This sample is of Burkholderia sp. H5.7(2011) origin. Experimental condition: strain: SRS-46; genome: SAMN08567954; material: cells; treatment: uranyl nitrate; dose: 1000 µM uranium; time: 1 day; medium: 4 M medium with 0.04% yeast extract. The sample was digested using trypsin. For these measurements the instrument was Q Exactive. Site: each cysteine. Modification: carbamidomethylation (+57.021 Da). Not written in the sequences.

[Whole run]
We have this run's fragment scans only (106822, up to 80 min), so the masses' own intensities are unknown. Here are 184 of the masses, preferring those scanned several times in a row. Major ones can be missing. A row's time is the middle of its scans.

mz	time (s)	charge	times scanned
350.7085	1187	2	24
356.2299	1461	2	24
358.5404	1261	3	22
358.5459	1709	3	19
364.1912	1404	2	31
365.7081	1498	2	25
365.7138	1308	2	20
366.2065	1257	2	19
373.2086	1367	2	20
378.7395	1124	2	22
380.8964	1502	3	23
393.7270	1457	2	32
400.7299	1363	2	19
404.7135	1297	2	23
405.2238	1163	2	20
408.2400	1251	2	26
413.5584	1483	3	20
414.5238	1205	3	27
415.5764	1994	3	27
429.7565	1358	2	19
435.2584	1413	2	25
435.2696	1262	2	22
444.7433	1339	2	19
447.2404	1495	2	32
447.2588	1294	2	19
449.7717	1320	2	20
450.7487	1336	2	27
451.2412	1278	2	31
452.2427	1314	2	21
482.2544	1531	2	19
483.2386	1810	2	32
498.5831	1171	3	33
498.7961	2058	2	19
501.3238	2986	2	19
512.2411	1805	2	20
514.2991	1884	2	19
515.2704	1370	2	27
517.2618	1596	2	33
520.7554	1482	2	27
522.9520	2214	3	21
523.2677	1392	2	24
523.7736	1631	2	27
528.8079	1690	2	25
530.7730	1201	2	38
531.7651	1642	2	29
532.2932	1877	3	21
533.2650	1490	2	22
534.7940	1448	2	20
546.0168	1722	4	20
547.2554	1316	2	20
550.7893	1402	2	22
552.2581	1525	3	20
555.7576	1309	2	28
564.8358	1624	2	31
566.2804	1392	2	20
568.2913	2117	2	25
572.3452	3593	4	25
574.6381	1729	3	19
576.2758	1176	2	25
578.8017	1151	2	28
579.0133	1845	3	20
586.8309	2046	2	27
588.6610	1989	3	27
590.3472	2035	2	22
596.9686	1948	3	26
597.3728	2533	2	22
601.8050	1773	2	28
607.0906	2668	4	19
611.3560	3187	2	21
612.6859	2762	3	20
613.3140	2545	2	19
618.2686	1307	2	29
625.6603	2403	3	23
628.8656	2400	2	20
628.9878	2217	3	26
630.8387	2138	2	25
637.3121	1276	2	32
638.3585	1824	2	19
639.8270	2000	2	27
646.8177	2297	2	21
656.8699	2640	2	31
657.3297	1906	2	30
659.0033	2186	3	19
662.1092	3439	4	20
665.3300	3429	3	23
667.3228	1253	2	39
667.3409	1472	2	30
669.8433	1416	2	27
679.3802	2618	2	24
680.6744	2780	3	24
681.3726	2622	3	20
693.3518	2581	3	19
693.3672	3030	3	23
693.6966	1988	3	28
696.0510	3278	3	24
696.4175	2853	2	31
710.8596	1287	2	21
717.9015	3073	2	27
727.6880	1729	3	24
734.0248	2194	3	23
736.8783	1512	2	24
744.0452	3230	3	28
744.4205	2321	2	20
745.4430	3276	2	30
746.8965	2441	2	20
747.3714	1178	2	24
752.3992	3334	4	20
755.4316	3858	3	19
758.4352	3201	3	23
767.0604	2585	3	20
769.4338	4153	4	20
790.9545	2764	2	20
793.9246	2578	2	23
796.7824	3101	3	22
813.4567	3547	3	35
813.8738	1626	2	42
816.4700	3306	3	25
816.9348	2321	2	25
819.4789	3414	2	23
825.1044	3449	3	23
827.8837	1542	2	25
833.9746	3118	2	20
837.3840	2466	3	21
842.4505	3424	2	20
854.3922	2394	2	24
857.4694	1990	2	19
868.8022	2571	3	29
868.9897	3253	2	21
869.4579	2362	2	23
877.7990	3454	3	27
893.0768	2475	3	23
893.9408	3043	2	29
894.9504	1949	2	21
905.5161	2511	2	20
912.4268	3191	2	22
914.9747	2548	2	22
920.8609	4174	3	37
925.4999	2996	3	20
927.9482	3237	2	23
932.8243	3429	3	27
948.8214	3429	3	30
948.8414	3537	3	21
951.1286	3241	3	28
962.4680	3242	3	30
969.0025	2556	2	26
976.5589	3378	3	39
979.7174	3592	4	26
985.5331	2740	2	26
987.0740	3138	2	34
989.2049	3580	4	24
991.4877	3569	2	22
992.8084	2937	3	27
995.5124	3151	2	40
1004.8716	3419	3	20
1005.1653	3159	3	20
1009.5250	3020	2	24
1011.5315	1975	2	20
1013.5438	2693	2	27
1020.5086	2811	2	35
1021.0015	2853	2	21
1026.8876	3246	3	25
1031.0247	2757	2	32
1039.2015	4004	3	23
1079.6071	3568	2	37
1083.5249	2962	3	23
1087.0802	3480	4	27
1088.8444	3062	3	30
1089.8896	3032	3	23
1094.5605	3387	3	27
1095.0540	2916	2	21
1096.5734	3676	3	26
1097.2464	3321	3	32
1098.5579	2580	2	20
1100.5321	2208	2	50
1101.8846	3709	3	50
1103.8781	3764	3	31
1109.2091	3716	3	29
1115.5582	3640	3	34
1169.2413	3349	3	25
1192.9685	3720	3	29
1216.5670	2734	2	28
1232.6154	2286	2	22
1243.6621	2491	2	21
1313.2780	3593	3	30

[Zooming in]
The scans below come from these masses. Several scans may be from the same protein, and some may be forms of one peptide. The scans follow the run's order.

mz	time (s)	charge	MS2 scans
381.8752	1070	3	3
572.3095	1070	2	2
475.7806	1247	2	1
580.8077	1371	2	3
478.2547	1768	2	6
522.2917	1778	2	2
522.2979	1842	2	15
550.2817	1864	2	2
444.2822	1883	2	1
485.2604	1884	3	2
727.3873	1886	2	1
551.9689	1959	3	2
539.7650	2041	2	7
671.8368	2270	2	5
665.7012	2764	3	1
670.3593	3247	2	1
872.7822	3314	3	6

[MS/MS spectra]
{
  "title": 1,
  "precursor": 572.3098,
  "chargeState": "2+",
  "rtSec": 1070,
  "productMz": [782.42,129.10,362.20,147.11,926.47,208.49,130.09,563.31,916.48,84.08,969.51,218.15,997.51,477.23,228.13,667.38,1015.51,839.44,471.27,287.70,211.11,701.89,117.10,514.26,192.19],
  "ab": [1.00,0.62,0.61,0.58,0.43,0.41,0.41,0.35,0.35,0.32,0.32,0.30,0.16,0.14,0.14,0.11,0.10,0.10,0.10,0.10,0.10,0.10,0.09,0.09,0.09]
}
Best candidate: VQSRPVDGSAK
Certainty: 99%
Assigned peaks: y1 147.11, y2 218.15, y4 362.20, y5 477.23, y9 916.48, b2 228.13, b4 471.27, b6 667.38, b7 782.42, b8 839.44, b9 926.47, b10 997.51, y1-H2O 129.10, y1-NH3 130.09, y10-NH3^2+ 514.26, b2-NH3 211.11, a10 969.51, precursor-H2O^2+ 563.31, imm. K-NH3 84.08

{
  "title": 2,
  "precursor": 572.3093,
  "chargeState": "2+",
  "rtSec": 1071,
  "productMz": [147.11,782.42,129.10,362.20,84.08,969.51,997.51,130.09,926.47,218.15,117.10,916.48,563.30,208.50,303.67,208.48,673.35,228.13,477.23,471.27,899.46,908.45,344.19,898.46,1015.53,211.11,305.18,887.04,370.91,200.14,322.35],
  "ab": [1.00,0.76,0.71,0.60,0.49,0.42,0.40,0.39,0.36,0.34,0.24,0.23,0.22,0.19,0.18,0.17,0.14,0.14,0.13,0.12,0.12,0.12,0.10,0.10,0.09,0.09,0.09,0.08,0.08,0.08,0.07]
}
The same precursor as scan 1 and at about the same time. The peaks in common include scan 1's b7, b9, b10, y1, y2, y4, y5 and y9.
Best candidate: VQSRPVDGSAK
Certainty: 99%
Assigned peaks: y1 147.11, y2 218.15, y3 305.18, y4 362.20, y5 477.23, y7 673.35, y9 916.48, b2 228.13, b4 471.27, b7 782.42, b9 926.47, b10 997.51, y1-H2O 129.10, y1-NH3 130.09, y4-H2O 344.19, y9-NH3 899.46, b2-NH3 211.11, b9-H2O 908.45, a2 200.14, a10 969.51, precursor-H2O^2+ 563.30, imm. K-NH3 84.08

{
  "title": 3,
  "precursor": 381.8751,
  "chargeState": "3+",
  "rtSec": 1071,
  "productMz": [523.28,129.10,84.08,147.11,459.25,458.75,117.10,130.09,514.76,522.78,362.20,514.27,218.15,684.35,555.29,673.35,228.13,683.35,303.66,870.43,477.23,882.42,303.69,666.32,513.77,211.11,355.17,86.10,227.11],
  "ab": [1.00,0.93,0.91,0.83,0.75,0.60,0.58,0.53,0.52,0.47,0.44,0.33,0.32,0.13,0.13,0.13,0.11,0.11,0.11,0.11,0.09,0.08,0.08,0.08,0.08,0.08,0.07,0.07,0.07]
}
Same neutral mass as scan 2, at another charge and at about the same time. Recurring here: that scan's b2, y1, y2, y4, y5 and y7.
Best candidate: VQSRPVDGSAK
Certainty: 99%
Assigned peaks: y1 147.11, y2 218.15, y4 362.20, y5 477.23, y7 673.35, y9^2+ 458.75, y10^2+ 522.78, b2 228.13, y1-H2O 129.10, y1-NH3 130.09, y10-H2O^2+ 513.77, y10-NH3^2+ 514.27, b2-NH3 211.11, imm. K-NH3 84.08

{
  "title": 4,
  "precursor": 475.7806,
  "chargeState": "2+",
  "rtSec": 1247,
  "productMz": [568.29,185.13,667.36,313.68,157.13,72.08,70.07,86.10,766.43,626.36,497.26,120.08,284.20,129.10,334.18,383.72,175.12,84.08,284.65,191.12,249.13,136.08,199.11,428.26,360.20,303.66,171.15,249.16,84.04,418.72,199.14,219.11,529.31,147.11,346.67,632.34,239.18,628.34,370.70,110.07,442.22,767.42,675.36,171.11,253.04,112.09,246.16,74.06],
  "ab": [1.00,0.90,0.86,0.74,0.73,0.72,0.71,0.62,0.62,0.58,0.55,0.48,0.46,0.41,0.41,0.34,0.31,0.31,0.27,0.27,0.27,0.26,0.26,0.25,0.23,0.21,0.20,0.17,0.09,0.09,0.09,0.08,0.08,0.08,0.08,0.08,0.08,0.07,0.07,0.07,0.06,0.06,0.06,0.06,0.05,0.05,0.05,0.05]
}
Best candidate: ALVVAHANR
Certainty: 99%
Assigned peaks: y1 175.12, y3 360.20, y4 497.26, y4^2+ 249.13, y5 568.29, y5^2+ 284.65, y6 667.36, y6^2+ 334.18, y7 766.43, y7^2+ 383.72, b2 185.13, b3 284.20, a2 157.13, internal VA 171.11, internal VV-CO 171.15, internal VV 199.14, imm. V 72.08, imm. L/I 86.10, imm. H 110.07, imm. R-NH3 112.09

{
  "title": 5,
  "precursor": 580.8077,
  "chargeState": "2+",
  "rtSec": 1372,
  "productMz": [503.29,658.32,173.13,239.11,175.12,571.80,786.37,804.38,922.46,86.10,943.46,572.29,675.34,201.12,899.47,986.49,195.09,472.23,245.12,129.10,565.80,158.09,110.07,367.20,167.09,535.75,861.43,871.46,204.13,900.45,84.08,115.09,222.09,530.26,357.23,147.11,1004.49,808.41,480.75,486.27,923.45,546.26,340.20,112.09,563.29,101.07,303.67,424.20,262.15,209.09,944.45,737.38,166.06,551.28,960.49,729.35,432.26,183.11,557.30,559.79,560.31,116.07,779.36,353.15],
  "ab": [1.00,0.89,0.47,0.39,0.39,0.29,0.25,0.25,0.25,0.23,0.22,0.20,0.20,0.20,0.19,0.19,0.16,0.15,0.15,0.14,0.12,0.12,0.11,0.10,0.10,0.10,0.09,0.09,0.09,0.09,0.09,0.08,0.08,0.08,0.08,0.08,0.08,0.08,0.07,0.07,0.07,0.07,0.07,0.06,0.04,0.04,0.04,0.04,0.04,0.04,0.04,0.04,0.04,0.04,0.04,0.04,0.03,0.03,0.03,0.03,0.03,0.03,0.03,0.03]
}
Best candidate: SLREGDAGLSR
Certainty: 99%
Assigned peaks: y1 175.12, y2 262.15, y4 432.26, y5 503.29, y7 675.34, y8 804.38, y9 960.49, y9^2+ 480.75, b2 201.12, b3 357.23, b4 486.27, b6 658.32, b7 729.35, b8 786.37, b9 899.47, b10 986.49, y1-NH3 158.09, y2-NH3 245.12, y9-NH3 943.46, y9-NH3^2+ 472.23, b2-H2O 183.11, b3-NH3 340.20, a2 173.13, a9 871.46, precursor-H2O^2+ 571.80, precursor-NH3^2+ 572.29, imm. L/I 86.10, imm. R-NH3 112.09

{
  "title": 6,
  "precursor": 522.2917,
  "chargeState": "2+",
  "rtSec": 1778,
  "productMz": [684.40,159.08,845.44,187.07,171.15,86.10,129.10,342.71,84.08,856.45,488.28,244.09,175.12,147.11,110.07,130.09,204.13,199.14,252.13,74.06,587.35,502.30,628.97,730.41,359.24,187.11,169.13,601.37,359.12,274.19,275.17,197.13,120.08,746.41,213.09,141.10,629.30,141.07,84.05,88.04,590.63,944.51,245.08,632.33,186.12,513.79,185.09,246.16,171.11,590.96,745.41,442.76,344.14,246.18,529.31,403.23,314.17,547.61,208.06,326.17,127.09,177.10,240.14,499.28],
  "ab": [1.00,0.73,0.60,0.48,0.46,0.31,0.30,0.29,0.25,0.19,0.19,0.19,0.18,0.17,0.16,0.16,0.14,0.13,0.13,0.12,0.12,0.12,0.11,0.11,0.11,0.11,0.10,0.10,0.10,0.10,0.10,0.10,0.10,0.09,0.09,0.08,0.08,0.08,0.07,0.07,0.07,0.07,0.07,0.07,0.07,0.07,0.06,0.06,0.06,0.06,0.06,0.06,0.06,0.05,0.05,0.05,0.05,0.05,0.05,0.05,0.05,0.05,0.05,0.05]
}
Best candidate: VVDEVVEVR
Certainty: 99%
Assigned peaks: y1 175.12, y2 274.19, y3 403.23, y4 502.30, y5 601.37, y6 730.41, y7 845.44, y8 944.51, b2 199.14, b3 314.17, a2 171.15, internal VDE 344.14, imm. E-H2O 84.05, imm. D 88.04

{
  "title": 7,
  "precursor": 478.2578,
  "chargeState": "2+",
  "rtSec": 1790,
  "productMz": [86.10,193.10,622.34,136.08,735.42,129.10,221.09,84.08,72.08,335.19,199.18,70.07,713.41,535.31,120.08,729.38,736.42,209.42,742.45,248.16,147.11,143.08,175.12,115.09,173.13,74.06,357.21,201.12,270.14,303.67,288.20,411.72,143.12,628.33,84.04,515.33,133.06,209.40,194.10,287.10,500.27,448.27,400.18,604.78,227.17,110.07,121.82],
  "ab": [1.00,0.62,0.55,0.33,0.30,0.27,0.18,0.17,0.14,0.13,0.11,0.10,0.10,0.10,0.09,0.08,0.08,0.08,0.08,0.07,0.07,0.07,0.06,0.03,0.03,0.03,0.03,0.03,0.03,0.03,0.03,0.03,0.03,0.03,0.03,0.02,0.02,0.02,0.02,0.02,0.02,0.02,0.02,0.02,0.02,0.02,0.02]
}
Best candidate: GYISSLSTK
Certainty: 99%
Assigned peaks: y1 147.11, y2 248.16, y3 335.19, y4 448.27, y5 535.31, y6 622.34, y7 735.42, b2 221.09, y1-H2O 129.10, a2 193.10, internal IS-CO 173.13, internal IS 201.12, imm. T 74.06, imm. K-NH3 84.08, imm. L/I 86.10, imm. Y 136.08, a2 isotope 194.10

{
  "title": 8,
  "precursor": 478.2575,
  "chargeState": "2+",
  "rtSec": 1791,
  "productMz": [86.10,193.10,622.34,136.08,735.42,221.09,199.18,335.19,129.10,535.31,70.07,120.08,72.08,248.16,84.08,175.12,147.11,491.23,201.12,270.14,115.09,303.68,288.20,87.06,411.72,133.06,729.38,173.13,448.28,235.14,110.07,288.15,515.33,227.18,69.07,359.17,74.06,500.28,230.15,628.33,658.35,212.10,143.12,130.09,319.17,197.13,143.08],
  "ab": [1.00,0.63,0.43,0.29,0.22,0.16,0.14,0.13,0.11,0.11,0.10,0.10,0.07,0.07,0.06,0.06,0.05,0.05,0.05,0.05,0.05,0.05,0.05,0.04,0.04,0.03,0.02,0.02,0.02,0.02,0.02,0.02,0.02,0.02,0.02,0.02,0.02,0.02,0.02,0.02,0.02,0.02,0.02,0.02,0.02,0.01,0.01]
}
The same precursor as scan 7 and at about the same time. Recurring here: scan 7's b2, y1, y2, y3, y4, y5, y6 and y7.
Best candidate: GYISSLSTK
Certainty: 99%
Assigned peaks: y1 147.11, y2 248.16, y3 335.19, y4 448.28, y5 535.31, y6 622.34, y7 735.42, b2 221.09, y1-H2O 129.10, y1-NH3 130.09, y2-H2O 230.15, a2 193.10, internal IS-CO 173.13, internal IS 201.12, internal ISS-H2O 270.14, internal ISS 288.15, imm. T 74.06, imm. K-NH3 84.08, imm. L/I 86.10, imm. Y 136.08

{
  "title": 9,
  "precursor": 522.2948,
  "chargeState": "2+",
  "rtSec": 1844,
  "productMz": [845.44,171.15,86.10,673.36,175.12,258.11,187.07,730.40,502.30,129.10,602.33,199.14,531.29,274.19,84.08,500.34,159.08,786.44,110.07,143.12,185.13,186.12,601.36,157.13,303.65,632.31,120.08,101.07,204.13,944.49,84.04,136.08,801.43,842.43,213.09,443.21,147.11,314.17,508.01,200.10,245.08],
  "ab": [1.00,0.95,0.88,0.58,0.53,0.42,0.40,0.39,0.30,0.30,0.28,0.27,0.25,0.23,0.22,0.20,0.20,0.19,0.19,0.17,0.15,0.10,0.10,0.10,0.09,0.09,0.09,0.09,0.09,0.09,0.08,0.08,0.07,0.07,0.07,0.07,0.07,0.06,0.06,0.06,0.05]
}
Same precursor as scan 6. The peaks in common include that scan's b3, y1, y2, y4, y5, y6, y7 and y8.
Best candidate: VVDEVVEVR
Certainty: 99%
Assigned peaks: y1 175.12, y2 274.19, y4 502.30, y5 601.36, y6 730.40, y7 845.44, y8 944.49, b2 199.14, b3 314.17, b4 443.21, a2 171.15, internal DE 245.08, imm. E-H2O 84.04

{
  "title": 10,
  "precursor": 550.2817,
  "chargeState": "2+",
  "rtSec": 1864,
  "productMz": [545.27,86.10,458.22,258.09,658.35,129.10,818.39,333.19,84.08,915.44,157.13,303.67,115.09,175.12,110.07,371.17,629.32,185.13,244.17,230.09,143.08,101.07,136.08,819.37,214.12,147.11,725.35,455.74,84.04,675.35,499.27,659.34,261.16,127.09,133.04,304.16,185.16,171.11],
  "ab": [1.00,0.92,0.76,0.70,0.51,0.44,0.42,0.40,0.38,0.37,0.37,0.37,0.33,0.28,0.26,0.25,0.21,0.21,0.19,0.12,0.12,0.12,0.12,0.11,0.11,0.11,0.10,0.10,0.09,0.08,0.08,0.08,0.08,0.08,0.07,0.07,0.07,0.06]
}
Best candidate: LAPCLPDGTR
Certainty: 99%
Assigned peaks: y1 175.12, y3 333.19, y5 545.27, y6 658.35, y7 818.39, y8 915.44, y8^2+ 458.22, b2 185.13, a2 157.13, internal PC-CO 230.09, internal PC 258.09, internal PCL 371.17, imm. L/I 86.10, imm. C(cam) 133.04

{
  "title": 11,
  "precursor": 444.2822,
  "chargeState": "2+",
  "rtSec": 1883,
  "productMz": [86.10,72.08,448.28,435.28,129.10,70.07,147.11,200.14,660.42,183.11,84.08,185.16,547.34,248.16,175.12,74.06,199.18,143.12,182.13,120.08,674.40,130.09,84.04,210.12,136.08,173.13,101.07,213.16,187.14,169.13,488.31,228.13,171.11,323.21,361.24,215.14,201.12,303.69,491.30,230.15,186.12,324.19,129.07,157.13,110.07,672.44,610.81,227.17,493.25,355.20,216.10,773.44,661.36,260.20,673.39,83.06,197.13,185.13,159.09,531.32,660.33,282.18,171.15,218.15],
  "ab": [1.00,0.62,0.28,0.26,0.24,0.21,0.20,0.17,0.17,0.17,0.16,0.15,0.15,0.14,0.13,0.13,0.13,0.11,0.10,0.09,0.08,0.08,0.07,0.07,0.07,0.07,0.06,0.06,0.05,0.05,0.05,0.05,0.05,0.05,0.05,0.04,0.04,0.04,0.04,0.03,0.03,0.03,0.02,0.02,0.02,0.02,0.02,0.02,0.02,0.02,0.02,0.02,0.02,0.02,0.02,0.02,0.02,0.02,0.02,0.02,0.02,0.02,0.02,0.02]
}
Best candidate: QVLVSLTK
Certainty: 99%
Assigned peaks: y1 147.11, y2 248.16, y3 361.24, y4 448.28, y5 547.34, b2 228.13, y1-H2O 129.10, y1-NH3 130.09, y2-H2O 230.15, b2-H2O 210.12, b3-H2O 323.21, b3-NH3 324.19, a1 101.07, a2 200.14, precursor-H2O^2+ 435.28, internal SL-CO 173.13, internal SL-H2O 183.11, internal VL-CO 185.16, internal LT-CO 187.14, internal LT-H2O 197.13, internal SL 201.12, internal VL 213.16, internal LT 215.14, imm. V 72.08, imm. T 74.06, imm. Q-NH3 84.04, imm. K-NH3 84.08, imm. L/I 86.10

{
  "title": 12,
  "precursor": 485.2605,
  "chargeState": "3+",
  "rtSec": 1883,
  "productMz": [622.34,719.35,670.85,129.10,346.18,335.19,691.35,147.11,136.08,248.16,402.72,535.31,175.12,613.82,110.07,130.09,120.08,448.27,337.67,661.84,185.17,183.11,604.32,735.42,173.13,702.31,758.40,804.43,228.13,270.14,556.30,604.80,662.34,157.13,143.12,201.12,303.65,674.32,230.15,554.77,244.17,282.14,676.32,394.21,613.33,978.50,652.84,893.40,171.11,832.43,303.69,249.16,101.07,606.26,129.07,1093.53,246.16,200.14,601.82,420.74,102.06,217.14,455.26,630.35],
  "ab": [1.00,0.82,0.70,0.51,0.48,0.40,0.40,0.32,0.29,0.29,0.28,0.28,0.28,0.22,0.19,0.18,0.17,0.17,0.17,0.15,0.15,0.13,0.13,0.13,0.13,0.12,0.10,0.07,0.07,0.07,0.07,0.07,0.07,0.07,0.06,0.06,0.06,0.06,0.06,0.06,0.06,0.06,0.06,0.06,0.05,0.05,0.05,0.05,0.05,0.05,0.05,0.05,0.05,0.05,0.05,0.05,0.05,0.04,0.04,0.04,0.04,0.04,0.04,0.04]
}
Compared with scan 7, this peptide measures about 498.26 Da heavier. Shared peaks include that scan's y1, y2, y3, y4, y5, y6 and y7. Shifted by that mass: scan 7's b2 to 719.35 (b6 here).
Best candidate: LNDRGYISSLSTK
Certainty: 99%
Assigned peaks: y1 147.11, y2 248.16, y3 335.19, y4 448.27, y5 535.31, y6 622.34, y7 735.42, y10^2+ 556.30, y11^2+ 613.82, y12^2+ 670.85, b2 228.13, b6 719.35, b7 832.43, y1-H2O 129.10, y1-NH3 130.09, y2-H2O 230.15, y12-H2O^2+ 661.84, y12-NH3^2+ 662.34, b6-NH3 702.31, a2 200.14, a6 691.35, a7 804.43, internal IS-CO 173.13, internal IS-H2O 183.11, internal IS 201.12, imm. Y 136.08

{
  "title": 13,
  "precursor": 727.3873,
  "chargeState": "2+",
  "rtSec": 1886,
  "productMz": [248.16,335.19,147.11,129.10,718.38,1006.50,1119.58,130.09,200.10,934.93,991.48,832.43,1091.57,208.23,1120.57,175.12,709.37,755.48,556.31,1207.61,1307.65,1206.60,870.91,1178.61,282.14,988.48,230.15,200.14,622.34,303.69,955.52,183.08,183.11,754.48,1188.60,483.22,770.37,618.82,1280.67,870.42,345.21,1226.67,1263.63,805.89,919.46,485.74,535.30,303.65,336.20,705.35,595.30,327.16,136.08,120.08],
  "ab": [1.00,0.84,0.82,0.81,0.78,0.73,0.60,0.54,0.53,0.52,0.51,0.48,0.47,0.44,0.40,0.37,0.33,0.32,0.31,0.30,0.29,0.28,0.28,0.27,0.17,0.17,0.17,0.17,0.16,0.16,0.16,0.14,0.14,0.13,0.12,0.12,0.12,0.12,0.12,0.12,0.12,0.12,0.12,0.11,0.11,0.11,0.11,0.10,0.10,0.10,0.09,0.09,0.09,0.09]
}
The same neutral mass as scan 12, in a different charge state and at about the same time. The peaks in common include scan 12's b7, y1, y2, y3, y5, y6 and y10^2+.
Best candidate: LNDRGYISSLSTK
Certainty: 99%
Assigned peaks: y1 147.11, y2 248.16, y3 335.19, y5 535.30, y6 622.34, y9 955.52, y10^2+ 556.31, b7 832.43, b8 919.46, b9 1006.50, b10 1119.58, b11 1206.60, b12 1307.65, y1-H2O 129.10, y1-NH3 130.09, y2-H2O 230.15, b9-H2O 988.48, b11-H2O 1188.60, b11-NH3^2+ 595.30, a2 200.14, a11 1178.61, precursor-H2O^2+ 718.38, imm. Y 136.08, b11 isotope 1207.61

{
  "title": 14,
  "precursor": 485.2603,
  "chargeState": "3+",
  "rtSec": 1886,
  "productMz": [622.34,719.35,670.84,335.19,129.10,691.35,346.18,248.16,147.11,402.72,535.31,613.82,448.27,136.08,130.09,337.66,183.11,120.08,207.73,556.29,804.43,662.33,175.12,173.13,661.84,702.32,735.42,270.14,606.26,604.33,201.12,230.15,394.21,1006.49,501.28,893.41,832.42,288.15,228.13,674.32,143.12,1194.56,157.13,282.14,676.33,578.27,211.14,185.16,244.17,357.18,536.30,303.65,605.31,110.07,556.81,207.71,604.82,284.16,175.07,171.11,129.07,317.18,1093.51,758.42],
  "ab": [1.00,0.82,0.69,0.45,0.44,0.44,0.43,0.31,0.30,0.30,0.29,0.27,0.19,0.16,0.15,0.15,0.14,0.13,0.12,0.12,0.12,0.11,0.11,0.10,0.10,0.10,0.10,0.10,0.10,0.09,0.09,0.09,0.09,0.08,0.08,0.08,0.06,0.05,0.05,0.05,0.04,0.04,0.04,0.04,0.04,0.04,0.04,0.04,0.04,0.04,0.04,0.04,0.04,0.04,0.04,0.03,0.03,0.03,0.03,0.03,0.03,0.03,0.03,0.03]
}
The same precursor as scan 12 and at about the same time. Recurring here: that scan's y2, y3, y4, y5, y6, y7, y11^2+ and y12^2+.
Best candidate: LNDRGYISSLSTK
Certainty: 99%
Assigned peaks: y1 147.11, y2 248.16, y3 335.19, y4 448.27, y5 535.31, y6 622.34, y7 735.42, y11^2+ 613.82, y12^2+ 670.84, b2 228.13, b6 719.35, b9 1006.49, y1-H2O 129.10, y1-NH3 130.09, y2-H2O 230.15, y3-H2O 317.18, y6-H2O 604.33, y6-NH3 605.31, y11-H2O^2+ 604.82, y12-H2O^2+ 661.84, y12-NH3^2+ 662.33, b6-NH3 702.32, a6 691.35, internal IS-CO 173.13, internal SS 175.07, internal IS-H2O 183.11, internal IS 201.12, internal ISS-H2O 270.14, internal ISS 288.15, imm. Y 136.08

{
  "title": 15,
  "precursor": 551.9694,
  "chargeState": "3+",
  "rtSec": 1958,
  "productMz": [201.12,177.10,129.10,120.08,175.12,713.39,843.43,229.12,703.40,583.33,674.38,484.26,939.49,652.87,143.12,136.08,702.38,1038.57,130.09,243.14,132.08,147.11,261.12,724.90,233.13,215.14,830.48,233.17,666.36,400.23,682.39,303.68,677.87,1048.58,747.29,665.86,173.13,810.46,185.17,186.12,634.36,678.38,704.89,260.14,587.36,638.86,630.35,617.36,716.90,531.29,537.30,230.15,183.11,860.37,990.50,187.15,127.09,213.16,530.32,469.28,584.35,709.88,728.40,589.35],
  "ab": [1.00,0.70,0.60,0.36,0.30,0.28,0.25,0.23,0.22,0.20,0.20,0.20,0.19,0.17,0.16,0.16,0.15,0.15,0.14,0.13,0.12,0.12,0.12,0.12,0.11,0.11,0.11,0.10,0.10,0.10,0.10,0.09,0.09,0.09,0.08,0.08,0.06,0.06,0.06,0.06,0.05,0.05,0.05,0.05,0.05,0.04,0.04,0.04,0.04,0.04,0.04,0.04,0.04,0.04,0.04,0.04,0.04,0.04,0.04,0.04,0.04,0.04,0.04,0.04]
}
Best candidate: DIASTKVEQVVTHAR
Certainty: 99%
Assigned peaks: y1 175.12, y4 484.26, y5 583.33, y6 682.39, y7 810.46, y8 939.49, y9 1038.57, y11^2+ 634.36, y12^2+ 677.87, y13^2+ 713.39, b2 229.12, b13^2+ 704.89, a2 201.12
Likely co-fragmented peptide: LFDSQIPQR (2+, m/z 552.30): y3 400.23, y6 728.40, y7 843.43, y8 990.50

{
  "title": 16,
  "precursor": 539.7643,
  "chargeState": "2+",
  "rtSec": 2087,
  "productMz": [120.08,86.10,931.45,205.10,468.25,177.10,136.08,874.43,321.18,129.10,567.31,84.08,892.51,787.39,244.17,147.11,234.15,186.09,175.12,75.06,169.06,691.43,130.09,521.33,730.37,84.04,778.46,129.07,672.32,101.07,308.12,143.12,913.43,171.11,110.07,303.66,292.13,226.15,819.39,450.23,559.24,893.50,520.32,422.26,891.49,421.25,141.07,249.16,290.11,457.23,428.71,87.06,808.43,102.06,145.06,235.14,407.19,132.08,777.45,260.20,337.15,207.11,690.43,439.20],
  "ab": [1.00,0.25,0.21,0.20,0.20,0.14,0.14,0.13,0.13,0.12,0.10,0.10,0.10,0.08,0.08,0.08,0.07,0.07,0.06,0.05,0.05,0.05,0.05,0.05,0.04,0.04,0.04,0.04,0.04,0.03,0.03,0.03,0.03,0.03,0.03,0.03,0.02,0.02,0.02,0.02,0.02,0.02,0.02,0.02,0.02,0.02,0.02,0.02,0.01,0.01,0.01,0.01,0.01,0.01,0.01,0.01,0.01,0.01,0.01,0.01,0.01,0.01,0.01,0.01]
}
Best candidate: FGSGYVFSSK
Certainty: 99%
Assigned peaks: y1 147.11, y2 234.15, y3 321.18, y4 468.25, y5 567.31, y6 730.37, y8 874.43, y9 931.45, b2 205.10, b3 292.13, y1-H2O 129.10, y1-NH3 130.09, y4-H2O 450.23, y8-H2O^2+ 428.71, y9-H2O 913.43, y9-H2O^2+ 457.23, a2 177.10, internal GS 145.06, internal SGY-H2O 290.11, internal SGY 308.12, internal SGYV 407.19, imm. K-NH3 84.08, imm. F 120.08, imm. Y 136.08

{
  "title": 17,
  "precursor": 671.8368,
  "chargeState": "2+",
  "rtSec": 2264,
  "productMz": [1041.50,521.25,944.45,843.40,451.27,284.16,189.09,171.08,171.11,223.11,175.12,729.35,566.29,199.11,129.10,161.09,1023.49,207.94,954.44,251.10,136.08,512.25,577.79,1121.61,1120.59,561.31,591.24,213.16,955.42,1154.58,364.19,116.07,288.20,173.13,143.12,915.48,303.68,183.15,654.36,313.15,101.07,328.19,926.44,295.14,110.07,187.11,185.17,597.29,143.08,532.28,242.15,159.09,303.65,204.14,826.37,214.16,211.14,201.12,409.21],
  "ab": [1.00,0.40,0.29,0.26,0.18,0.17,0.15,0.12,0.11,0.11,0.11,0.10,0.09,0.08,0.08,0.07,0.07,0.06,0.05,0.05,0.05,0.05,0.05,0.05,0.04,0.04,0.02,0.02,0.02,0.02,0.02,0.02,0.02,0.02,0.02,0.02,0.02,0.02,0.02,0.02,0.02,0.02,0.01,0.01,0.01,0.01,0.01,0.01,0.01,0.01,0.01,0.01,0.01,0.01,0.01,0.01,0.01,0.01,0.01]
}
Best candidate: TSLPTNYDYLR
Certainty: 99%
Assigned peaks: y1 175.12, y2 288.20, y3 451.27, y4 566.29, y5 729.35, y6 843.40, y7 944.45, y8 1041.50, y8^2+ 521.25, y9 1154.58, y9^2+ 577.79, b2 189.09, y6-NH3 826.37, y7-H2O 926.44, y8-H2O 1023.49, y8-H2O^2+ 512.25, b2-H2O 171.08, b3-H2O 284.16, b6-NH3 597.29, a2 161.09, internal PT-CO 171.11, internal SL-CO 173.13, internal LP-CO 183.15, internal PT 199.11, internal SL 201.12, internal LP 211.14, internal PTN-H2O 295.14, internal PTN 313.15, internal PTNYD 591.24, imm. Y 136.08

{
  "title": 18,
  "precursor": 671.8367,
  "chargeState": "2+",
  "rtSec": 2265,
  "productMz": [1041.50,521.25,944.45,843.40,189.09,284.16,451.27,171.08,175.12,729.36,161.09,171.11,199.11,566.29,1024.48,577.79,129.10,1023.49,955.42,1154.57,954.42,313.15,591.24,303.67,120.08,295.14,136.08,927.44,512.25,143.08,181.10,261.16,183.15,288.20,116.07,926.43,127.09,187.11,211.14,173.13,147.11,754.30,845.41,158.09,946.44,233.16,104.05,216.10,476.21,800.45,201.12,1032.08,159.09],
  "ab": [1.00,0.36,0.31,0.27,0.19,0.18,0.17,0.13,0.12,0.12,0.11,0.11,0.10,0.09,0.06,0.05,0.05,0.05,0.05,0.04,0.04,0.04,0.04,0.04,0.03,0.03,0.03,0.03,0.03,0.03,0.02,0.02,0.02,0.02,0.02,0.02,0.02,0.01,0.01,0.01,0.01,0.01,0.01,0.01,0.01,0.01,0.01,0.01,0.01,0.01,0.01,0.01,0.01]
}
Same precursor as scan 17 and at about the same time. The peaks in common include scan 17's y3, y4, y5, y6, y7, y8, y8^2+ and y9^2+.
Best candidate: TSLPTNYDYLR
Certainty: 99%
Assigned peaks: y1 175.12, y2 288.20, y3 451.27, y4 566.29, y5 729.36, y6 843.40, y7 944.45, y8 1041.50, y8^2+ 521.25, y9^2+ 577.79, b2 189.09, y1-NH3 158.09, y7-H2O 926.43, y8-H2O 1023.49, y8-NH3 1024.48, y8-H2O^2+ 512.25, b2-H2O 171.08, b3-H2O 284.16, a2 161.09, internal PT-CO 171.11, internal SL-CO 173.13, internal PT-H2O 181.10, internal LP-CO 183.15, internal PT 199.11, internal SL 201.12, internal LP 211.14, internal TN 216.10, internal PTN-H2O 295.14, internal PTN 313.15, internal PTNY 476.21, internal PTNYD 591.24, internal PTNYDY 754.30, imm. Y 136.08

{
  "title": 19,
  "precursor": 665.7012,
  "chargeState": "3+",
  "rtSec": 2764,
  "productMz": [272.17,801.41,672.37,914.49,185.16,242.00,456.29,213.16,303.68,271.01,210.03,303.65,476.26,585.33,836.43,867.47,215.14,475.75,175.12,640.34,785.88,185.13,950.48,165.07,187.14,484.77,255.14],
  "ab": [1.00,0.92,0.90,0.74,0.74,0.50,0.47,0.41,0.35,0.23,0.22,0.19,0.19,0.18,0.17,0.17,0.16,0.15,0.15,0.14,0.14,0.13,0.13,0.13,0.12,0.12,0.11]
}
Best candidate: ALQQQANITLIESEAIPR
Certainty: 99%
Assigned peaks: y1 175.12, y2 272.17, y4 456.29, y5 585.33, y6 672.37, y7 801.41, y8 914.49, b2 185.13, b6 640.34, b8 867.47, y2-NH3 255.14, internal IT-CO 187.14, internal IT 215.14

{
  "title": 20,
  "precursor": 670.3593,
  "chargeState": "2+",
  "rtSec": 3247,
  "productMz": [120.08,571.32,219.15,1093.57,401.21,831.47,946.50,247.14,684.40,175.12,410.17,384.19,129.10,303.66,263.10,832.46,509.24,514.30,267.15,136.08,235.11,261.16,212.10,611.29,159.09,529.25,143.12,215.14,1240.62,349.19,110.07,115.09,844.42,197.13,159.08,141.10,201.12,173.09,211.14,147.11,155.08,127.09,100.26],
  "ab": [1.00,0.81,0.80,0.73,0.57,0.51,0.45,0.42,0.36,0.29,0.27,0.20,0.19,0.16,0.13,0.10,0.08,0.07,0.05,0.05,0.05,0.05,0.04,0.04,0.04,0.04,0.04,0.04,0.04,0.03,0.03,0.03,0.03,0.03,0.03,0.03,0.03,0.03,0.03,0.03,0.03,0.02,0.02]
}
Best candidate: VFFDFLGIPER
Certainty: 99%
Assigned peaks: y1 175.12, y3 401.21, y4 514.30, y5 571.32, y6 684.40, y7 831.47, y8 946.50, y9 1093.57, b2 247.14, b4 509.24, y3-NH3 384.19, a2 219.15, internal IP 211.14, internal FD-CO 235.11, internal FL 261.16, internal FD 263.10, internal FFD 410.17, imm. F 120.08

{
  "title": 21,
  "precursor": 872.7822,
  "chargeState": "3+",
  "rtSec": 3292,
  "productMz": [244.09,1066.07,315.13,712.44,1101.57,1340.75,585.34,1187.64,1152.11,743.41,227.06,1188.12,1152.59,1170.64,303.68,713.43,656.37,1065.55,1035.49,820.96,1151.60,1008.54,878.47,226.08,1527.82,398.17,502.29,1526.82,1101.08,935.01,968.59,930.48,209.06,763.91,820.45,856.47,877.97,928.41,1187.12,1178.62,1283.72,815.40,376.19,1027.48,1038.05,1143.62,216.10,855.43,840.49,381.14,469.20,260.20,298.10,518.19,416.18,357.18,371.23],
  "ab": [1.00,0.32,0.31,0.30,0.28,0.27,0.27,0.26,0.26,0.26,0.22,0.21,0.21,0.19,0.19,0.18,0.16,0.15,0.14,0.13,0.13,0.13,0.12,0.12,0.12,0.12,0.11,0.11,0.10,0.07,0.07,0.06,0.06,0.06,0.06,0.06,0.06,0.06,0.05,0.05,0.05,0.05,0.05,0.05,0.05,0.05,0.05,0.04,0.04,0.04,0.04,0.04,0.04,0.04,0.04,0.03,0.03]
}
Best candidate: DQATADFLDLWGLSDKQPLNQIK
Certainty: 99%
Assigned peaks: y2 260.20, y4 502.29, y6 712.44, y7 840.49, y8 968.59, y10 1170.64, y11 1283.72, y12 1340.75, y13 1526.82, y13^2+ 763.91, y14^2+ 820.45, y15^2+ 877.97, y18^2+ 1065.55, y19^2+ 1101.08, y20^2+ 1151.60, y21^2+ 1187.12, b2 244.09, b3 315.13, b4 416.18, y3-NH3 371.23, y21-NH3^2+ 1178.62, b2-H2O 226.08, b2-NH3 227.06, b3-NH3 298.10, b4-H2O 398.17, b5-H2O 469.20, a2 216.10, internal DFL 376.19, y13 isotope 1527.82

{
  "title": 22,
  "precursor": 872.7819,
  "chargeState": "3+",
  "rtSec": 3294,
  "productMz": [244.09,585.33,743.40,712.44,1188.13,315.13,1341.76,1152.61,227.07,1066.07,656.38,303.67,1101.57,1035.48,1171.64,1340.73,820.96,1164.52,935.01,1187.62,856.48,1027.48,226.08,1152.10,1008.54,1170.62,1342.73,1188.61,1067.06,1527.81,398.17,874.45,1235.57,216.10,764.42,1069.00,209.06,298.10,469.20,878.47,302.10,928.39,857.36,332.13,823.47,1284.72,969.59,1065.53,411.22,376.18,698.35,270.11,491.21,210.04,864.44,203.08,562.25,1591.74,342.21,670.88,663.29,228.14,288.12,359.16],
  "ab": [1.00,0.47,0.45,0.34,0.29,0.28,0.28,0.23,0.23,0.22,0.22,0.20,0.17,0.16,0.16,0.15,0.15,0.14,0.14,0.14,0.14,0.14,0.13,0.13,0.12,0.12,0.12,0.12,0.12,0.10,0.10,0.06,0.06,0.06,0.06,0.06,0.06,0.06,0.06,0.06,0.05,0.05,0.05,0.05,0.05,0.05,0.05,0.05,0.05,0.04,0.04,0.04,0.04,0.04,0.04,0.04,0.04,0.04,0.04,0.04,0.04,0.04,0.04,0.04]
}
Best candidate: DQATADFLNLWGLSDKQ(deam)PLNQIK
Certainty: 90%
Assigned peaks: y6 712.44, y8 969.59, y10 1171.64, y11 1284.72, y12 1341.76, y13 1527.81, y13^2+ 764.42, y14^2+ 820.96, b2 244.09, b3 315.13, b2-H2O 226.08, b2-NH3 227.07, b3-NH3 298.10, b4-H2O 398.17, b5-H2O 469.20, a2 216.10, internal TAD-H2O 270.11, internal TAD 288.12, internal ATAD 359.16

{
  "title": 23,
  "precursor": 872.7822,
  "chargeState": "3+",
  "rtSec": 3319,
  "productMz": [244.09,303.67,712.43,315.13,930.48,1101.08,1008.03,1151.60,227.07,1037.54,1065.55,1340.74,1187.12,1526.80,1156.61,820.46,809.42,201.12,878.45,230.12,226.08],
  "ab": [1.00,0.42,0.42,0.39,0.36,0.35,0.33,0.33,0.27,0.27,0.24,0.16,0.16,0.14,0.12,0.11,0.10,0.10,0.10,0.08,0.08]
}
Same precursor as scan 21 and at about the same time. Recurring here: that scan's b2, b3, y6, y12, y14^2+, y19^2+, y20^2+ and y21^2+.
Best candidate: DQATADFLDLWGLSDKQPLNQIK
Certainty: 90%
Assigned peaks: y6 712.43, y12 1340.74, y14^2+ 820.46, y19^2+ 1101.08, y20^2+ 1151.60, y21^2+ 1187.12, b2 244.09, b3 315.13, b2-H2O 226.08, b2-NH3 227.07, internal LS 201.12

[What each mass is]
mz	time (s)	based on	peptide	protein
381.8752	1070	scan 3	VQSRPVDGSAK	3-methylmercaptopropionyl-CoA dehydrogenase (A0AAX2RJL8)
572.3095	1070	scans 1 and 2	VQSRPVDGSAK	3-methylmercaptopropionyl-CoA dehydrogenase (A0AAX2RJL8)
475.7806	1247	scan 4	ALVVAHANR	a variant or close relative of 3-methylmercaptopropionyl-CoA dehydrogenase (A0AAX2RJL8)
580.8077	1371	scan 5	SLREGDAGLSR	Tryptophan halogenase (A0ABD6Q082)
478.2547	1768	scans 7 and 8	GYISSLSTK	Tryptophan halogenase (A0ABD6Q082)
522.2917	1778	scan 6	VVDEVVEVR	Tryptophan halogenase (A0ABD6Q082)
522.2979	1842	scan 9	VVDEVVEVR	Tryptophan halogenase (A0ABD6Q082)
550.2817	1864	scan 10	LAPCLPDGTR	Tryptophan halogenase (A0ABD6Q082)
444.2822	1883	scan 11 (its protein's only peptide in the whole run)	QVLVSLTK	MarR family transcriptional regulator (A0AAX2RT57) (rests on one peptide)
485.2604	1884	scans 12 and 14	LNDRGYISSLSTK	Tryptophan halogenase (A0ABD6Q082)
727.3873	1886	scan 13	LNDRGYISSLSTK	Tryptophan halogenase (A0ABD6Q082)
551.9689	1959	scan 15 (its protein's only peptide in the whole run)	DIASTKVEQVVTHAR	clpS (rests on one peptide)
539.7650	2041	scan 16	FGSGYVFSSK	Tryptophan halogenase (A0ABD6Q082)
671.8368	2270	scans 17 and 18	TSLPTNYDYLR	Tryptophan halogenase (A0ABD6Q082)
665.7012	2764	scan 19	ALQQQANITLIESEAIPR	a variant or close relative of Tryptophan halogenase (A0ABD6Q082)
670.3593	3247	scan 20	VFFDFLGIPER	Tryptophan halogenase (A0ABD6Q082)
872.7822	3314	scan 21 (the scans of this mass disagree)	DQATADFLDLWGLSDKQPLNQIK	a variant or close relative of Tryptophan halogenase (A0ABD6Q082)

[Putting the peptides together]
- Scans 1, 2, 3 and 4: 2 peptides of 3-methylmercaptopropionyl-CoA dehydrogenase (E3D37_28310, A0AAX2RJL8, Burkholderia cepacia) or of its close relatives.
- Scans 5, 6, 7, 8, 9, 10, 12, 13, 14, 16, 17, 18, 19, 20, 21, 22 and 23: 11 peptides of Tryptophan halogenase (BGV66_20475, A0ABD6Q082, Burkholderia ubonensis) or of its close relatives.